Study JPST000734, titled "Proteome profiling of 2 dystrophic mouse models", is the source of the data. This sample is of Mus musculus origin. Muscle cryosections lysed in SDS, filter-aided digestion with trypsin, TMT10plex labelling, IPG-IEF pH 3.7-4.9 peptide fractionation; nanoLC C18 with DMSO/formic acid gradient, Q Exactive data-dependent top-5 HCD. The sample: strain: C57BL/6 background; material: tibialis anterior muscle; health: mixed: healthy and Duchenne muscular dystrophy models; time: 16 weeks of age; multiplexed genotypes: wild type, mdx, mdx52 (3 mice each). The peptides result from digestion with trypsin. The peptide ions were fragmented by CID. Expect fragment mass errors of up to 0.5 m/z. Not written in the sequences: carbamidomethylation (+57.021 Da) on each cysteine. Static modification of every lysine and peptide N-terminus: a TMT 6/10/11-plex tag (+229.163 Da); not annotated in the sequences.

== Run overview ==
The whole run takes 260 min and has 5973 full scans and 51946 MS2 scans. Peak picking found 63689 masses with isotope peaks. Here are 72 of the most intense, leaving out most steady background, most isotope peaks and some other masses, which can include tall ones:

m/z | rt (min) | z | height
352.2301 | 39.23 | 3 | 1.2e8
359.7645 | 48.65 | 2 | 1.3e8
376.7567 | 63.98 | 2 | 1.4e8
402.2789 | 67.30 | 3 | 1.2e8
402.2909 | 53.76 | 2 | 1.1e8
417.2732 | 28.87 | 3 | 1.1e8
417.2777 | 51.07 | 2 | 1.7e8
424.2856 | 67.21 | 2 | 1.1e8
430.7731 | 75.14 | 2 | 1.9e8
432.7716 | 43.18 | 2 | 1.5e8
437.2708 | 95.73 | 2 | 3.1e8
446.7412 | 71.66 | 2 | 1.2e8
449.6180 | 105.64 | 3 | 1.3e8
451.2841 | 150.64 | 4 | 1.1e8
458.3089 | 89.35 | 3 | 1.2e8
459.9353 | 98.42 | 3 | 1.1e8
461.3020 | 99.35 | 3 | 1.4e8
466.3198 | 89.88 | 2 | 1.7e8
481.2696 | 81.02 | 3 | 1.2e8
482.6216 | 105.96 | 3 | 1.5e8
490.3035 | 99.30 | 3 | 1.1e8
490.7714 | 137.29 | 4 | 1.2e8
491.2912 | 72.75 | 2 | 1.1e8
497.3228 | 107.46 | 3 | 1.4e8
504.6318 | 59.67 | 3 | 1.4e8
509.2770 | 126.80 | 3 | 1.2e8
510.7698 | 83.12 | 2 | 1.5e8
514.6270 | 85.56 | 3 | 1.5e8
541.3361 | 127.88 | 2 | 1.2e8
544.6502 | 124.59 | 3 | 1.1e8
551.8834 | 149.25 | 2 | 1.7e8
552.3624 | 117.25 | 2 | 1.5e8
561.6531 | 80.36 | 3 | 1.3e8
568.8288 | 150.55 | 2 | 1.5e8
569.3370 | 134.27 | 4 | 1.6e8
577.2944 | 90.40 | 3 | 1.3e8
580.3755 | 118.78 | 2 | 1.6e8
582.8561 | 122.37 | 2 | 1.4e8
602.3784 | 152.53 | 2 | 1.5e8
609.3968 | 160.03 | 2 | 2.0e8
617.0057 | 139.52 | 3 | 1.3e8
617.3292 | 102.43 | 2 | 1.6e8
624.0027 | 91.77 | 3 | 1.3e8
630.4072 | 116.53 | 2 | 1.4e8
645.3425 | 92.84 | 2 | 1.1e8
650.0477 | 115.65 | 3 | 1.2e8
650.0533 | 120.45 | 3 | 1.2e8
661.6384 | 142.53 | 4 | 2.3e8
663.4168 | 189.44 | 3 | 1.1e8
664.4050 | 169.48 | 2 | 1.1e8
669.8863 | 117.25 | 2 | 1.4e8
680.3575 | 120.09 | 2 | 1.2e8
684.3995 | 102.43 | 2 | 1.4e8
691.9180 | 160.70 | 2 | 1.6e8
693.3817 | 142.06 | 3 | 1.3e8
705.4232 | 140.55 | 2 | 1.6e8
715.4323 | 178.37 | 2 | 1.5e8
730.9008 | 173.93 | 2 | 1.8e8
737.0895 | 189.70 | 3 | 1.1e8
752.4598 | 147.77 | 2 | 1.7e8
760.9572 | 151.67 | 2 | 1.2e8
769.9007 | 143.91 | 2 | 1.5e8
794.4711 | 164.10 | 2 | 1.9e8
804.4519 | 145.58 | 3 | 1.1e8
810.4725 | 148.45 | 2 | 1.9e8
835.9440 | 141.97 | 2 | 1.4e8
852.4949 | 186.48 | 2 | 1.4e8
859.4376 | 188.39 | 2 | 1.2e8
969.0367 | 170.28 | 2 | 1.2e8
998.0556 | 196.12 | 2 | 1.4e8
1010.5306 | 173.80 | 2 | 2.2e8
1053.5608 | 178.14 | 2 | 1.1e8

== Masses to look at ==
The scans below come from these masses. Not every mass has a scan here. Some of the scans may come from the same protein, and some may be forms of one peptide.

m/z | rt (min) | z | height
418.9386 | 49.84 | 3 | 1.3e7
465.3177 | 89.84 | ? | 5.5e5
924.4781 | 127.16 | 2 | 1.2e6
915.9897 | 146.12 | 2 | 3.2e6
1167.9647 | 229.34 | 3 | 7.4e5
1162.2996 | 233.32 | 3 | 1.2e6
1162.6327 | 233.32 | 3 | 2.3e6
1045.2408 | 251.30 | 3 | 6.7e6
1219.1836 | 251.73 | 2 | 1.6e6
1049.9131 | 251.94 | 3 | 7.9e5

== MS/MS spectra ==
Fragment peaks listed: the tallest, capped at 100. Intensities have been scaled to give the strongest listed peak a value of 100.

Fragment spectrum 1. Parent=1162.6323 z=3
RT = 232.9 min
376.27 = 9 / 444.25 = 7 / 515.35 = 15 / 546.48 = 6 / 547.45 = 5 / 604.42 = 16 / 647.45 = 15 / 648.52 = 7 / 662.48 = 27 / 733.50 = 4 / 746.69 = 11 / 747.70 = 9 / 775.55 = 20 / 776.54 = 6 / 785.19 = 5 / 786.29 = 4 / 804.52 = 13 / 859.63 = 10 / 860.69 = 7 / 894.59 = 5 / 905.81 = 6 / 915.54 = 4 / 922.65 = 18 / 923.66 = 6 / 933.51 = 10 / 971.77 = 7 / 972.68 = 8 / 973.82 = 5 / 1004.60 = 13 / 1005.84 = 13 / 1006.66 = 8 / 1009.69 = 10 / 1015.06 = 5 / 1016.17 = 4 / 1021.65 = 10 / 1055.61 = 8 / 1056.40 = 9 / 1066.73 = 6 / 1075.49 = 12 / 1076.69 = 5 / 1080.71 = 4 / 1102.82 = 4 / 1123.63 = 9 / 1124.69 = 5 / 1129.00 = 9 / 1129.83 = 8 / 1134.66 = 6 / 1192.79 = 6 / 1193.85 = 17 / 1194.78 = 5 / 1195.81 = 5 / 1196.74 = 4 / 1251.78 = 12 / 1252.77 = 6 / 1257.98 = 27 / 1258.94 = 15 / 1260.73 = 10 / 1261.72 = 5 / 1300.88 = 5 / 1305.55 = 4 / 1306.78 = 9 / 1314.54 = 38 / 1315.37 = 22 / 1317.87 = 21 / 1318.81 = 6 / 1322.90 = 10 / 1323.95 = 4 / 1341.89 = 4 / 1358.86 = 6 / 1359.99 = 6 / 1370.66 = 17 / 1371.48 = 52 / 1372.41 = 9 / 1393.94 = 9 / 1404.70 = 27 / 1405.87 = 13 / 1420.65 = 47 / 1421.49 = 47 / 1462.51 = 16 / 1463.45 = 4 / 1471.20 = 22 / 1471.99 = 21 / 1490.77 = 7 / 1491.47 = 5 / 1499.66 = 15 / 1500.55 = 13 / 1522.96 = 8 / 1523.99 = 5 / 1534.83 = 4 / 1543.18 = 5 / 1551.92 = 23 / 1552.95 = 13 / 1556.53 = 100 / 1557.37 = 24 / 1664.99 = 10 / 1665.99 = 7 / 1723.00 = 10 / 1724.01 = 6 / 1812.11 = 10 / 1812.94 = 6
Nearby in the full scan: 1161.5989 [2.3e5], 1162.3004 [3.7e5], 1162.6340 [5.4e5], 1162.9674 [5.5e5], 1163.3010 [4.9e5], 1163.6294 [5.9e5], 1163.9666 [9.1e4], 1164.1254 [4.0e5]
Ion assignments:
y1 376.27
y3 546.48
y4 647.45
y5 746.69
y6 859.63
y7 972.68
y10 1358.86
b9 1195.81
b15++ 971.77
b16++ 1015.06
b18++ 1129.00
b20++ 1257.98
b21++ 1314.54
b22++ 1370.66
b23++ 1420.65
b24++ 1471.20
b25++ 1499.66
b11-NH3 1404.70
b17-H2O++ 1055.61
y4 M+1 648.52
y7 M+1 973.82
b9 M+1 1196.74
y10 M+1 1359.99
b11-NH3 M+1 1405.87
Top hit: Q[Deamidated]FAPIHAEAPEFIEMSVEQEILVTGIK
Match confidence: possible
Protein: ATP synthase F(1) complex catalytic subunit beta, mitochondrial (Atp5f1b, P56480), if the peptide is right

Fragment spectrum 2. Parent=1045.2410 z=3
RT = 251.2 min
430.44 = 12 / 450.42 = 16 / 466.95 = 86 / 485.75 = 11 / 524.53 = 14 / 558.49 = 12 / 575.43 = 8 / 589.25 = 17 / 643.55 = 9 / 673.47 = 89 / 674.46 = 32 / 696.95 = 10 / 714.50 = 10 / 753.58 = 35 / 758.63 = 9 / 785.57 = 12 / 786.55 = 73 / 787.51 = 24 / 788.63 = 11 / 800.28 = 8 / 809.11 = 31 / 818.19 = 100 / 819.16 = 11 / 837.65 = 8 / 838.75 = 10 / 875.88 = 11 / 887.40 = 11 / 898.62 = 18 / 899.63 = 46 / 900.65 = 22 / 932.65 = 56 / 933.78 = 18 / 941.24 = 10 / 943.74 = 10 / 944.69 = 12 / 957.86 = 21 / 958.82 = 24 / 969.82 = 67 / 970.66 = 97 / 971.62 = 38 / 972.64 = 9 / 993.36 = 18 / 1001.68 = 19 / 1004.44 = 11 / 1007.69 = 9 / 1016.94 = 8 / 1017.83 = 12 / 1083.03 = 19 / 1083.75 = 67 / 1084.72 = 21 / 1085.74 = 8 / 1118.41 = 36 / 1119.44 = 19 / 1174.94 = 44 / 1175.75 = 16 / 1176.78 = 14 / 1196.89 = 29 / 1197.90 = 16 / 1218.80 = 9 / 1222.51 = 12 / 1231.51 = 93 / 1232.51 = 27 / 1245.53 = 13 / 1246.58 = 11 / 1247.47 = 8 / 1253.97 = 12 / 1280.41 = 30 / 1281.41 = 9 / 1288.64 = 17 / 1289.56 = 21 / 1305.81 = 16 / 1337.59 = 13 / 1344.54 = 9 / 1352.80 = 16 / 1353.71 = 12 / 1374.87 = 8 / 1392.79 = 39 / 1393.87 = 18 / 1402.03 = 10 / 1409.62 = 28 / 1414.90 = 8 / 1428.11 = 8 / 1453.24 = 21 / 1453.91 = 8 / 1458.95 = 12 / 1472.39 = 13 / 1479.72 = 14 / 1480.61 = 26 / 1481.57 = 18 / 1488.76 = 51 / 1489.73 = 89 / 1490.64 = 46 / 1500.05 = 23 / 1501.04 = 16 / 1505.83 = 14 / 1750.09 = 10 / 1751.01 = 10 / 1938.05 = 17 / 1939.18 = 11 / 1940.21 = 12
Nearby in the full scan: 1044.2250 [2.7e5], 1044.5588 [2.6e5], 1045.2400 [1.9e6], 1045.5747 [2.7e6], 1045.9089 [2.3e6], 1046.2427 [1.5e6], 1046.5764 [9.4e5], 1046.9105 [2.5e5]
Ion assignments:
y5 575.43
y6 932.65
y6++ 466.95
y7++ 524.53
y8 1176.78
y9 1305.81
y10 1392.79
y10++ 696.95
y11 1505.83
y11++ 753.58
y12++ 818.19
y13 1750.09
y13++ 875.88
y14++ 941.24
y15 1938.05
y15++ 969.82
y18++ 1118.41
y19++ 1174.94
y20++ 1231.51
y22++ 1352.80
y23++ 1409.62
b2 430.44
b3 558.49
b4 673.47
b5 786.55
b6 899.63
b7 970.66
b8 1083.75
b9 1196.89
b10 1253.97
b12 1500.05
b19++ 1280.41
b23++ 1480.61
y10-H2O 1374.87
y16-H2O++ 1016.94
b22-H2O++ 1428.11
b4 M+1 674.46
b5 M+1 787.51
b6 M+1 900.65
y6 M+1 933.78
b7 M+1 971.62
b8 M+1 1084.72
b9 M+1 1197.90
y10 M+1 1393.87
b12 M+1 1501.04
y13 M+1 1751.01
y15 M+1 1939.18
Top hit: SLQDIIAILGMDELSEEDKLTVSR
Match confidence: confident
Protein: ATP synthase F(1) complex catalytic subunit beta, mitochondrial (Atp5f1b, P56480)

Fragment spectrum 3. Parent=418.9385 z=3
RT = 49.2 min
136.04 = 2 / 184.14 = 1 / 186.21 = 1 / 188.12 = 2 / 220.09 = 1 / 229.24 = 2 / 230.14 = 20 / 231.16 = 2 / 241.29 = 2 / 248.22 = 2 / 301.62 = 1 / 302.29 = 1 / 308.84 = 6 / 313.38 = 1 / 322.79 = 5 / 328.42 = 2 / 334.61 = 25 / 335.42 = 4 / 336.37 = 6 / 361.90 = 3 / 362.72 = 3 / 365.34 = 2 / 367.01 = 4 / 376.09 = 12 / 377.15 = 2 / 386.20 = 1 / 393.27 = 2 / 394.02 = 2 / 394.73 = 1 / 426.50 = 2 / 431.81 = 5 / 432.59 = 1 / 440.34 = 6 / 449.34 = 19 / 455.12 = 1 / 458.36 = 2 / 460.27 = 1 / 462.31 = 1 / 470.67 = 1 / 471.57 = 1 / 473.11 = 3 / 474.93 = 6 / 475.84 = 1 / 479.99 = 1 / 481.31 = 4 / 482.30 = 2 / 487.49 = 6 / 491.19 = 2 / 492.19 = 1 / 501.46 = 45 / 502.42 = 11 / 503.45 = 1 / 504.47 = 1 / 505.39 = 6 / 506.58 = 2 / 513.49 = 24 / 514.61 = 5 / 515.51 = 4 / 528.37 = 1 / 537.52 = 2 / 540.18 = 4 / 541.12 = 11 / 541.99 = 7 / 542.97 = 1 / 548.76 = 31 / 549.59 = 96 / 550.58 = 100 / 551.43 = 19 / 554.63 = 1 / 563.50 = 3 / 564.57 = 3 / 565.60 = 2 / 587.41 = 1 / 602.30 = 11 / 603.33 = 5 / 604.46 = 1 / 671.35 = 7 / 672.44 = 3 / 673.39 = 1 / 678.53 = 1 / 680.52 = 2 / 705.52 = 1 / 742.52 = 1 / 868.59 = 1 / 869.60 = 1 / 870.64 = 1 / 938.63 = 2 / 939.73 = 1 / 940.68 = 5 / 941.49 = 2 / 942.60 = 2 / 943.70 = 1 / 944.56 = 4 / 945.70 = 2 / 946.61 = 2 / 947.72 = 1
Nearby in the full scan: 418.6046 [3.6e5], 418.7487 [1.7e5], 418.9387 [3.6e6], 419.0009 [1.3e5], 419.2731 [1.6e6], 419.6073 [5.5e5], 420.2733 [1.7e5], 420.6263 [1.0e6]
Ion assignments: none made
Top hit: unidentified

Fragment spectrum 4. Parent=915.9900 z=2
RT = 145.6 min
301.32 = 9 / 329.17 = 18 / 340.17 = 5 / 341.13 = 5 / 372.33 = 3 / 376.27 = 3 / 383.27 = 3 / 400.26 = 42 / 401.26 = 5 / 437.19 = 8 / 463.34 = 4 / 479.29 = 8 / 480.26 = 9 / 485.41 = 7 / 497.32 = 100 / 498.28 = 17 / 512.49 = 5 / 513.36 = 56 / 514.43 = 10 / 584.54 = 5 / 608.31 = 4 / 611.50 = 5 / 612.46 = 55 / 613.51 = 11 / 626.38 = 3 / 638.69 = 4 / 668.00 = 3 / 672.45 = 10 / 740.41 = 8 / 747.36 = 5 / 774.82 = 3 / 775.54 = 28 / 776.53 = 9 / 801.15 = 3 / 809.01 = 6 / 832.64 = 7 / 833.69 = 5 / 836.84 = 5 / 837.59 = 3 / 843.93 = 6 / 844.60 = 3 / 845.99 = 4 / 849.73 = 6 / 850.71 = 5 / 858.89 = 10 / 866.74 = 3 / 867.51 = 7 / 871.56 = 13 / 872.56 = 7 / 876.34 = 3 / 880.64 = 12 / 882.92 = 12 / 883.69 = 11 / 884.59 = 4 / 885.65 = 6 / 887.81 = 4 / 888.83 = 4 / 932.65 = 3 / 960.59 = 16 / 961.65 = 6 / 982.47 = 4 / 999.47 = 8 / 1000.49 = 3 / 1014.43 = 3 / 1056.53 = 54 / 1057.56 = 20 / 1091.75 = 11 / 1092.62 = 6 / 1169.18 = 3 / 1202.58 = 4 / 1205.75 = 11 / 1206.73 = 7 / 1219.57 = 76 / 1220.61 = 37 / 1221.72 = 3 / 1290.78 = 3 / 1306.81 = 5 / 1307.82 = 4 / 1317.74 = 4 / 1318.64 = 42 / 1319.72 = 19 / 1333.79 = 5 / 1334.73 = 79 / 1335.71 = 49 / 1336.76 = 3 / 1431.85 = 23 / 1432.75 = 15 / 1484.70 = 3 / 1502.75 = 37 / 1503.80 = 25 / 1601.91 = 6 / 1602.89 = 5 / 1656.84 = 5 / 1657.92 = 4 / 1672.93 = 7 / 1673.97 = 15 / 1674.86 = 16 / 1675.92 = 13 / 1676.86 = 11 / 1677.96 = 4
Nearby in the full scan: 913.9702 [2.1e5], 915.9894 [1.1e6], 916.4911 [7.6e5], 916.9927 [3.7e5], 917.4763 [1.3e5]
Ion assignments:
y5 497.32
y6 626.38
y7 740.41
y8 871.56
y9 999.47
y10 1056.53
y11 1219.57
y12 1318.64
y14 1502.75
b1 329.17
b3 513.36
b4 612.46
b5 775.54
b6 832.64
b7 960.59
b8 1091.75
b9 1205.75
b10 1334.73
b14 1656.84
y5-H2O 479.29
y5-NH3 480.26
y6-H2O 608.31
y9-NH3 982.47
y11-NH3 1202.58
y14-H2O 1484.70
b10-NH3 1317.74
a1 301.32
a2 372.33
a3 485.41
a4 584.54
a7 932.65
y4 or b2 400.26
b11 or y13 1431.85
y5 M+1 498.28
b3 M+1 514.43
b4 M+1 613.51
b5 M+1 776.53
b6 M+1 833.69
y8 M+1 872.56
b7 M+1 961.65
y9 M+1 1000.49
y10 M+1 1057.56
b8 M+1 1092.62
b9 M+1 1206.73
y11 M+1 1220.61
y12 M+1 1319.72
b10 M+1 1335.71
y14 M+1 1503.80
b14 M+1 1657.92
Top hit: VALVYGQMNEPPGAR
Match confidence: confident
Protein: ATP synthase F(1) complex catalytic subunit beta, mitochondrial (Atp5f1b, P56480)

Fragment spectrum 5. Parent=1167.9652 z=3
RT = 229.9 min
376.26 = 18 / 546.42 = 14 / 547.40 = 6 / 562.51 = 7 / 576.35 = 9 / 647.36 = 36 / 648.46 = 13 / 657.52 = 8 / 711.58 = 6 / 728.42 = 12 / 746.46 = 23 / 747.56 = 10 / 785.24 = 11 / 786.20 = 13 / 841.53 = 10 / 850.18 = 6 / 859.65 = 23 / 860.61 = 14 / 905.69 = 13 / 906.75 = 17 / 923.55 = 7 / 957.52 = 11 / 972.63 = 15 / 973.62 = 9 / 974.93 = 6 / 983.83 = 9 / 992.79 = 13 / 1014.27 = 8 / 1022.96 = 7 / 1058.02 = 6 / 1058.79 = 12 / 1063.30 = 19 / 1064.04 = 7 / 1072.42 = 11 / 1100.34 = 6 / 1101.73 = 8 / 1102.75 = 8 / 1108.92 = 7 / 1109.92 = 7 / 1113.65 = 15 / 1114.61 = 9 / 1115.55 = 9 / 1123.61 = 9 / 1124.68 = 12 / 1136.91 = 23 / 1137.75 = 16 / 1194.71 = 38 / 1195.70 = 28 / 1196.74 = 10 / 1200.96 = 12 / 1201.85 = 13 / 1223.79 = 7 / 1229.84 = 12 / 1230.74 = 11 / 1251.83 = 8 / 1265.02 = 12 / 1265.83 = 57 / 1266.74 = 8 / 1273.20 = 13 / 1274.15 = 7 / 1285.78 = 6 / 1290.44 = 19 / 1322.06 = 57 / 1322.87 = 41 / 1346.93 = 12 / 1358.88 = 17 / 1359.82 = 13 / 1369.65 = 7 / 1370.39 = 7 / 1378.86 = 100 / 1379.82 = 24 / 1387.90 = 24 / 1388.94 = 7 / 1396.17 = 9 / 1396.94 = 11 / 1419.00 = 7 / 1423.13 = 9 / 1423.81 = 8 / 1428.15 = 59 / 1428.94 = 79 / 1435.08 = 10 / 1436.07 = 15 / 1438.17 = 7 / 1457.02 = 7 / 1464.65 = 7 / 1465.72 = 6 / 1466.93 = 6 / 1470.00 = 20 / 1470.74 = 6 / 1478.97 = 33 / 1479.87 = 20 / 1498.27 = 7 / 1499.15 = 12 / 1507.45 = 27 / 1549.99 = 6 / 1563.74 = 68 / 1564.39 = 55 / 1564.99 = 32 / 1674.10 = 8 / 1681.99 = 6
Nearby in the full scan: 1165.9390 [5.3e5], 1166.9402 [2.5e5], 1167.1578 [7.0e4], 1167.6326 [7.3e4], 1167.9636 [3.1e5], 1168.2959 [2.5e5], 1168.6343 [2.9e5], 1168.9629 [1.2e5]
Ion assignments:
y1 376.26
y3 546.42
y4 647.36
y5 746.46
y6 859.65
y7 972.63
y8 1101.73
y21++ 1290.44
y22++ 1358.88
b3 576.35
b6 923.55
b8 1123.61
b8++ 562.51
b9 1194.71
b14++ 905.69
b17++ 1072.42
b18++ 1136.91
b19++ 1200.96
b20++ 1265.83
b21++ 1322.06
b22++ 1378.86
b23++ 1428.15
b24++ 1478.97
b25++ 1507.45
b26++ 1563.74
y5-H2O 728.42
b22-H2O++ 1369.65
b25-H2O++ 1498.27
y3 M+1 547.40
y4 M+1 648.46
y5 M+1 747.56
y6 M+1 860.61
y7 M+1 973.62
b9 M+1 1195.70
Top hit: QFAPIHAEAPEFIEM[Oxidation]SVEQ[Deamidated]EILVTGIK
Match confidence: unlikely
Also possible: Q[Deamidated]FAPIHAEAPEFIEM[Oxidation]SVEQEILVTGIK (unlikely)
Too few site-determining ions to place the modification firmly.
Protein: ATP synthase F(1) complex catalytic subunit beta, mitochondrial (Atp5f1b, P56480), if the peptide is right

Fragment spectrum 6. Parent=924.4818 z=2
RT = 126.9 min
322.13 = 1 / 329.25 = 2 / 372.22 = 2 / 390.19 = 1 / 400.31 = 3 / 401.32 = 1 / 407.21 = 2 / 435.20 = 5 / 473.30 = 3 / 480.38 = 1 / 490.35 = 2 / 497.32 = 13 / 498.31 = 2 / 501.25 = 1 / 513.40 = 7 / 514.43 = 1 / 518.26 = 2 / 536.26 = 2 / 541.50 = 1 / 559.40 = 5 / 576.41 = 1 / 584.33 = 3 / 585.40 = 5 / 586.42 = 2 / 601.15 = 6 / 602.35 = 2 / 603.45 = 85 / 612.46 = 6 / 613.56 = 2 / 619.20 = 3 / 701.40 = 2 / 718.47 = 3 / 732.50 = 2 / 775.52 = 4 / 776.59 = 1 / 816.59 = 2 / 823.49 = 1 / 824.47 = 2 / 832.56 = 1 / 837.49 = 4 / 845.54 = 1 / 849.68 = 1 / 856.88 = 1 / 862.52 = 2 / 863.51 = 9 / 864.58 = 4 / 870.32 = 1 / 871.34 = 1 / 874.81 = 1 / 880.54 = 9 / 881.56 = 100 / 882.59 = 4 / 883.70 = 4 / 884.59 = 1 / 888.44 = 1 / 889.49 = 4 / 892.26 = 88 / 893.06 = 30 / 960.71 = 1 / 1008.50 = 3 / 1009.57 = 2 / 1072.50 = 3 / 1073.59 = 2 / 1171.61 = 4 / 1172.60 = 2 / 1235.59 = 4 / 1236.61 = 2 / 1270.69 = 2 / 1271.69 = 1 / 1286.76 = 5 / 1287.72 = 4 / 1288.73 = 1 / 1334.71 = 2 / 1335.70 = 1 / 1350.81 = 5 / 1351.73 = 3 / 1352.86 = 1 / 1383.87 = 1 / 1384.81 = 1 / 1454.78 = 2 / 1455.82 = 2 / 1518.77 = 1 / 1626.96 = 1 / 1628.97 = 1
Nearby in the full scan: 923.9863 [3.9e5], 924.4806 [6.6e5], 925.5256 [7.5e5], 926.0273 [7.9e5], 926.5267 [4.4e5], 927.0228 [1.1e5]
Compared with scan 4, this peptide measures about 16.98 Da heavier. Recurring here: that scan's b1, b3, b4, b5 and y5.
Ion assignments:
y5 497.32
b1 329.25
b3 513.40
b4 612.46
b5 775.52
a2 372.22
a4 584.33
y5 M+1 498.31
b3 M+1 514.43
b4 M+1 613.56
b5 M+1 776.59
Top hit: VALVYGQM[Oxidation]N[Deamidated]EPPGAR
Match confidence: likely
Protein: ATP synthase F(1) complex catalytic subunit beta, mitochondrial (Atp5f1b, P56480), if the peptide is right

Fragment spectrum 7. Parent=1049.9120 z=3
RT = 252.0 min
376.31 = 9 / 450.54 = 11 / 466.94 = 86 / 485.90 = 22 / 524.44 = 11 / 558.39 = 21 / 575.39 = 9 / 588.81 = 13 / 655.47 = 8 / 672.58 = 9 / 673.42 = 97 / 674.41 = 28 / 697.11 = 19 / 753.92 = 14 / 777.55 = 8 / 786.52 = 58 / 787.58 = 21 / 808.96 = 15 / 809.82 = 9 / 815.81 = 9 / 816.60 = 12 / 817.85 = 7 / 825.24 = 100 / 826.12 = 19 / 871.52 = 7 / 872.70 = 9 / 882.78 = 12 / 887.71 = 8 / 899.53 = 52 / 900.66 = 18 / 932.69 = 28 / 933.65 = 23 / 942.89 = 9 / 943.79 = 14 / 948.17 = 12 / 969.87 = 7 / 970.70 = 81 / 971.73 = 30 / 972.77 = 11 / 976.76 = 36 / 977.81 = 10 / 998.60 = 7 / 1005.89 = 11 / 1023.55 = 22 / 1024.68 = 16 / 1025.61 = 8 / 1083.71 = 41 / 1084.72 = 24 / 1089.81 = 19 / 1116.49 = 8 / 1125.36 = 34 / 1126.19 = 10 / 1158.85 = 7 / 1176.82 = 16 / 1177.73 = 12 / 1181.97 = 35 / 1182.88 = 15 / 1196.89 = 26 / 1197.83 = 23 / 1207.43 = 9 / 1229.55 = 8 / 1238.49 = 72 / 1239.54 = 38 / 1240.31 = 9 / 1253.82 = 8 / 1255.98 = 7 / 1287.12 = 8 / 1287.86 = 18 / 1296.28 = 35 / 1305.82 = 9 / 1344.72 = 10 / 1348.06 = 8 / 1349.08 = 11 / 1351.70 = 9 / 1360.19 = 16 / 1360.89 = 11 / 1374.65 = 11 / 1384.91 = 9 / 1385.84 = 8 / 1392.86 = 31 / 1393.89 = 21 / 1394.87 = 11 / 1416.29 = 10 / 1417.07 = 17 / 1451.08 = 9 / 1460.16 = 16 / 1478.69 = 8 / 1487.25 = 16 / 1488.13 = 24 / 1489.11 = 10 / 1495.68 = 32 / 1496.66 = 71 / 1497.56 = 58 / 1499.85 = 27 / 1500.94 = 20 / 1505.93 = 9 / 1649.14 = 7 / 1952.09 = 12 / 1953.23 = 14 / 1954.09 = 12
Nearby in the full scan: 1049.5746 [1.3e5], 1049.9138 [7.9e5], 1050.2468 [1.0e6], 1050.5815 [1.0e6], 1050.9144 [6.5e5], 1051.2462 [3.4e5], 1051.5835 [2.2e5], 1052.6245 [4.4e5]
Relative to scan 2, this peptide measures about 14.01 Da heavier. The peaks in common include scan 2's y6, y6++, y7++, y8, y9, y10, y10++ and y11. Moved by the same mass, divided by the ion's charge: that scan's b23++ to 1487.25, y12++ to 825.24, y13++ to 882.78, y14++ to 948.17, y15 to 1952.09.
Ion assignments:
y5 575.39
y6 932.69
y6++ 466.94
y7++ 524.44
y8 1176.82
y9 1305.82
y10 1392.86
y10++ 697.11
y11 1505.93
y12 1649.14
y12++ 825.24
y13++ 882.78
y14++ 948.17
y15 1952.09
y15++ 976.76
y17++ 1089.81
y18++ 1125.36
y19++ 1181.97
y20++ 1238.49
y23++ 1416.29
b3 558.39
b4 673.42
b5 786.52
b6 899.53
b7 970.70
b8 1083.71
b9 1196.89
b10 1253.82
b11 1384.91
b12 1499.85
b23++ 1487.25
y8-H2O 1158.85
b4-H2O 655.47
a6 871.52
y13+++ or y8++ 588.81
b4 M+1 674.41
b5 M+1 787.58
b6 M+1 900.66
b7 M+1 971.73
b8 M+1 1084.72
y8 M+1 1177.73
b9 M+1 1197.83
b11 M+1 1385.84
y10 M+1 1393.89
b12 M+1 1500.94
y15 M+1 1953.23
Top hit: SLQDIIAILGMDE[Methyl]LSEEDKLTVSR
Match confidence: probable
Protein: ATP synthase F(1) complex catalytic subunit beta, mitochondrial (Atp5f1b, P56480)

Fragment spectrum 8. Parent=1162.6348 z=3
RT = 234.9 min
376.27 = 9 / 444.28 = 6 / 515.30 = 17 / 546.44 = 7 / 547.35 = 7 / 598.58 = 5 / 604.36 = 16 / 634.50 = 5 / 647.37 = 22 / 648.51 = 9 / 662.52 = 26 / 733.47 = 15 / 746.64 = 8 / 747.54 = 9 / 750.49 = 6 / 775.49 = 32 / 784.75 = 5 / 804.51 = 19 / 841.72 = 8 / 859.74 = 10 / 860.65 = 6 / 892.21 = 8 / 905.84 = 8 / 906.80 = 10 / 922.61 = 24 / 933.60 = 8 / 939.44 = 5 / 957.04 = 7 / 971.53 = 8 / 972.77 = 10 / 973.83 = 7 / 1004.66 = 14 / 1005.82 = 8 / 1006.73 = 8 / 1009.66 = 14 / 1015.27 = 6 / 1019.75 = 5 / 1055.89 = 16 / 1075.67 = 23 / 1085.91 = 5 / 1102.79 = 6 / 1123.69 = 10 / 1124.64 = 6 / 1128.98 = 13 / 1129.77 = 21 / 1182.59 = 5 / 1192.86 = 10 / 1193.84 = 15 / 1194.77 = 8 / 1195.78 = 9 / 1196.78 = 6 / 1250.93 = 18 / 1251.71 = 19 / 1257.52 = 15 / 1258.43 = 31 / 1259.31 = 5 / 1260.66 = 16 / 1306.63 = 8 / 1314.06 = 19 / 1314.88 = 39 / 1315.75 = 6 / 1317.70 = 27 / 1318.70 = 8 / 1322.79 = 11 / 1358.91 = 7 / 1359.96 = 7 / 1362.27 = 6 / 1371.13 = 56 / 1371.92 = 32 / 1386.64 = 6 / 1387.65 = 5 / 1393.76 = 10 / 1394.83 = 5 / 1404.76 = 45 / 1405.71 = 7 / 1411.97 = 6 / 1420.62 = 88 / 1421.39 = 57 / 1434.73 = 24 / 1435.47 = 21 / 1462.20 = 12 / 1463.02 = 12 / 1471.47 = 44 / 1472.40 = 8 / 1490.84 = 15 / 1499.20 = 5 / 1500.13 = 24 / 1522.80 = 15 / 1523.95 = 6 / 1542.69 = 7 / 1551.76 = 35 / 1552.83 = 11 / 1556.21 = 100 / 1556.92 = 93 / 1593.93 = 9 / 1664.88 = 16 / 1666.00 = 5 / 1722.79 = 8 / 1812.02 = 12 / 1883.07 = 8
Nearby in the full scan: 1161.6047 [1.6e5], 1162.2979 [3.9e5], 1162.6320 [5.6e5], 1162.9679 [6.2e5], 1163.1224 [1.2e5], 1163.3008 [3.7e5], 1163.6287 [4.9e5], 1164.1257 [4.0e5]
Ion assignments:
y1 376.27
y3 546.44
y4 647.37
y5 746.64
y6 859.74
y7 972.77
y10 1358.91
b9 1195.78
b9++ 598.58
b14++ 905.84
b15++ 971.53
b16++ 1015.27
b18++ 1128.98
b20++ 1257.52
b21++ 1314.06
b22++ 1371.13
b23++ 1420.62
b25++ 1499.20
b26++ 1556.21
b11-NH3 1404.76
b12-NH3 1551.76
a11 1393.76
y4 M+1 648.51
y6 M+1 860.65
y7 M+1 973.83
b9 M+1 1196.78
y10 M+1 1359.96
b11-NH3 M+1 1405.71
b12-NH3 M+1 1552.83
Top hit: Q[Deamidated]FAPIHAEAPEFIEMSVEQEILVTGIK
Match confidence: likely
Protein: ATP synthase F(1) complex catalytic subunit beta, mitochondrial (Atp5f1b, P56480), if the peptide is right

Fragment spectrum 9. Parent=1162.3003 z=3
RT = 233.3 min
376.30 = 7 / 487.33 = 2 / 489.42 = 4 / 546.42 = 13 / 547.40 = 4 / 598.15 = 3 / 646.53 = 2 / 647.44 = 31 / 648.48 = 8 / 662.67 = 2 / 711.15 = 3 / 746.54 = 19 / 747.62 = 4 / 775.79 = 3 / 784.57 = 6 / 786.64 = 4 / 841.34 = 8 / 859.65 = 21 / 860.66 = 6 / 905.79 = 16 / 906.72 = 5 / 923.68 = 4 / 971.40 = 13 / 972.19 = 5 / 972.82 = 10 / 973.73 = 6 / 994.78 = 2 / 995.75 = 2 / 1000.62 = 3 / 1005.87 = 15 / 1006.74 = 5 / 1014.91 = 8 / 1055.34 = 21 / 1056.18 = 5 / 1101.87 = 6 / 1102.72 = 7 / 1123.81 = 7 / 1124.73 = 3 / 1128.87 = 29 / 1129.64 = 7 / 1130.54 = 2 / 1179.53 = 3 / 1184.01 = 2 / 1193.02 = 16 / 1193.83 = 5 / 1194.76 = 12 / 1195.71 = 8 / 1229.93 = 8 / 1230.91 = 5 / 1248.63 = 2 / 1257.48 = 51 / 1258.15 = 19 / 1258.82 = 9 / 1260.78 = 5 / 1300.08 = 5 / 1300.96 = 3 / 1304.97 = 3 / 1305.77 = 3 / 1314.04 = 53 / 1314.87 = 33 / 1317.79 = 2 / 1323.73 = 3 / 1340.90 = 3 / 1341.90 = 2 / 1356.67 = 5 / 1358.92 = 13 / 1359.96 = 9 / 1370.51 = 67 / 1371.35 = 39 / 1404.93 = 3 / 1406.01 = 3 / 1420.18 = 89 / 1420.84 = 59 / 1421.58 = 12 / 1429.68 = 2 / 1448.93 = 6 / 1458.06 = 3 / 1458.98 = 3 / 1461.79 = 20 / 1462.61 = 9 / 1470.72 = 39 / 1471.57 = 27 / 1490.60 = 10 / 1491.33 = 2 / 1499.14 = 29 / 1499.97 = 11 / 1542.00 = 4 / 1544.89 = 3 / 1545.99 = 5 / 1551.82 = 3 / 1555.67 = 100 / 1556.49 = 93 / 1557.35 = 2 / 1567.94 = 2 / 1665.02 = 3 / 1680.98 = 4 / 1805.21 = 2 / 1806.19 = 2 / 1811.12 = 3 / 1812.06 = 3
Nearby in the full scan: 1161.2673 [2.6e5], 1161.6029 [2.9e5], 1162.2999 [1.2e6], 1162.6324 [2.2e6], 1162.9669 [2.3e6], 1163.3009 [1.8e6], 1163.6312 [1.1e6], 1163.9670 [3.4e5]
Ion assignments:
y1 376.30
y2 489.42
y3 546.42
y4 647.44
y5 746.54
y6 859.65
y7 972.82
y8 1101.87
y9 1229.93
y10 1358.92
y11 1458.06
y12 1544.89
b5 786.64
b6 923.68
b9 1194.76
b10++ 646.53
b11 1420.84
b12 1567.94
b12++ 784.57
b13 1680.98
b13++ 841.34
b14++ 905.79
b15++ 971.40
b16++ 1014.91
b18++ 1128.87
b19++ 1193.02
b20++ 1257.48
b21++ 1314.04
b22++ 1370.51
b23++ 1420.18
b24++ 1470.72
b25++ 1499.14
b26++ 1555.67
y10-H2O 1340.90
b2-H2O 487.33
b17-H2O++ 1055.34
b16-H2O++ or b16-NH3++ 1005.87
y25++ or b25-NH3++ 1490.60
y3 M+1 547.40
y4 M+1 648.48
y5 M+1 747.62
y6 M+1 860.66
y7 M+1 973.73
b9 M+1 1195.71
y9 M+1 1230.91
y10-H2O M+1 1341.90
y10 M+1 1359.96
y11 M+1 1458.98
Top hit: QFAPIHAEAPEFIEMSVEQEILVTGIK
Match confidence: confident
Protein: ATP synthase F(1) complex catalytic subunit beta, mitochondrial (Atp5f1b, P56480)

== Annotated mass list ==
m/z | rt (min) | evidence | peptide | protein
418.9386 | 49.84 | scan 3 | unknown | -
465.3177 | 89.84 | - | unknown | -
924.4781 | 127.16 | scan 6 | VALVYGQM[Oxidation]N[Deamidated]EPPGAR (uncertain) | Atp5f1b, if the peptide is right
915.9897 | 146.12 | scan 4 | VALVYGQMNEPPGAR | Atp5f1b
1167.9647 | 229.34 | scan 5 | QFAPIHAEAPEFIEM[Oxidation]SVEQ[Deamidated]EILVTGIK (only a guess) | Atp5f1b, if the peptide is right
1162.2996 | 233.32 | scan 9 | QFAPIHAEAPEFIEMSVEQEILVTGIK | Atp5f1b
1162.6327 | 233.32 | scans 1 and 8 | Q[Deamidated]FAPIHAEAPEFIEMSVEQEILVTGIK (uncertain) | Atp5f1b, if the peptide is right
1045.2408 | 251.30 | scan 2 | SLQDIIAILGMDELSEEDKLTVSR | Atp5f1b
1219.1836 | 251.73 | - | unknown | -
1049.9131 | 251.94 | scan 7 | SLQDIIAILGMDE[Methyl]LSEEDKLTVSR | Atp5f1b

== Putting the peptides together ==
- Scans 2, 4, 7 and 9: 3 peptides of ATP synthase F(1) complex catalytic subunit beta, mitochondrial (Atp5f1b, P56480). These scans cover residues 162-188, 265-279 and 433-456 of its 529 residues. Scans 1, 5, 6 and 8 may belong here too.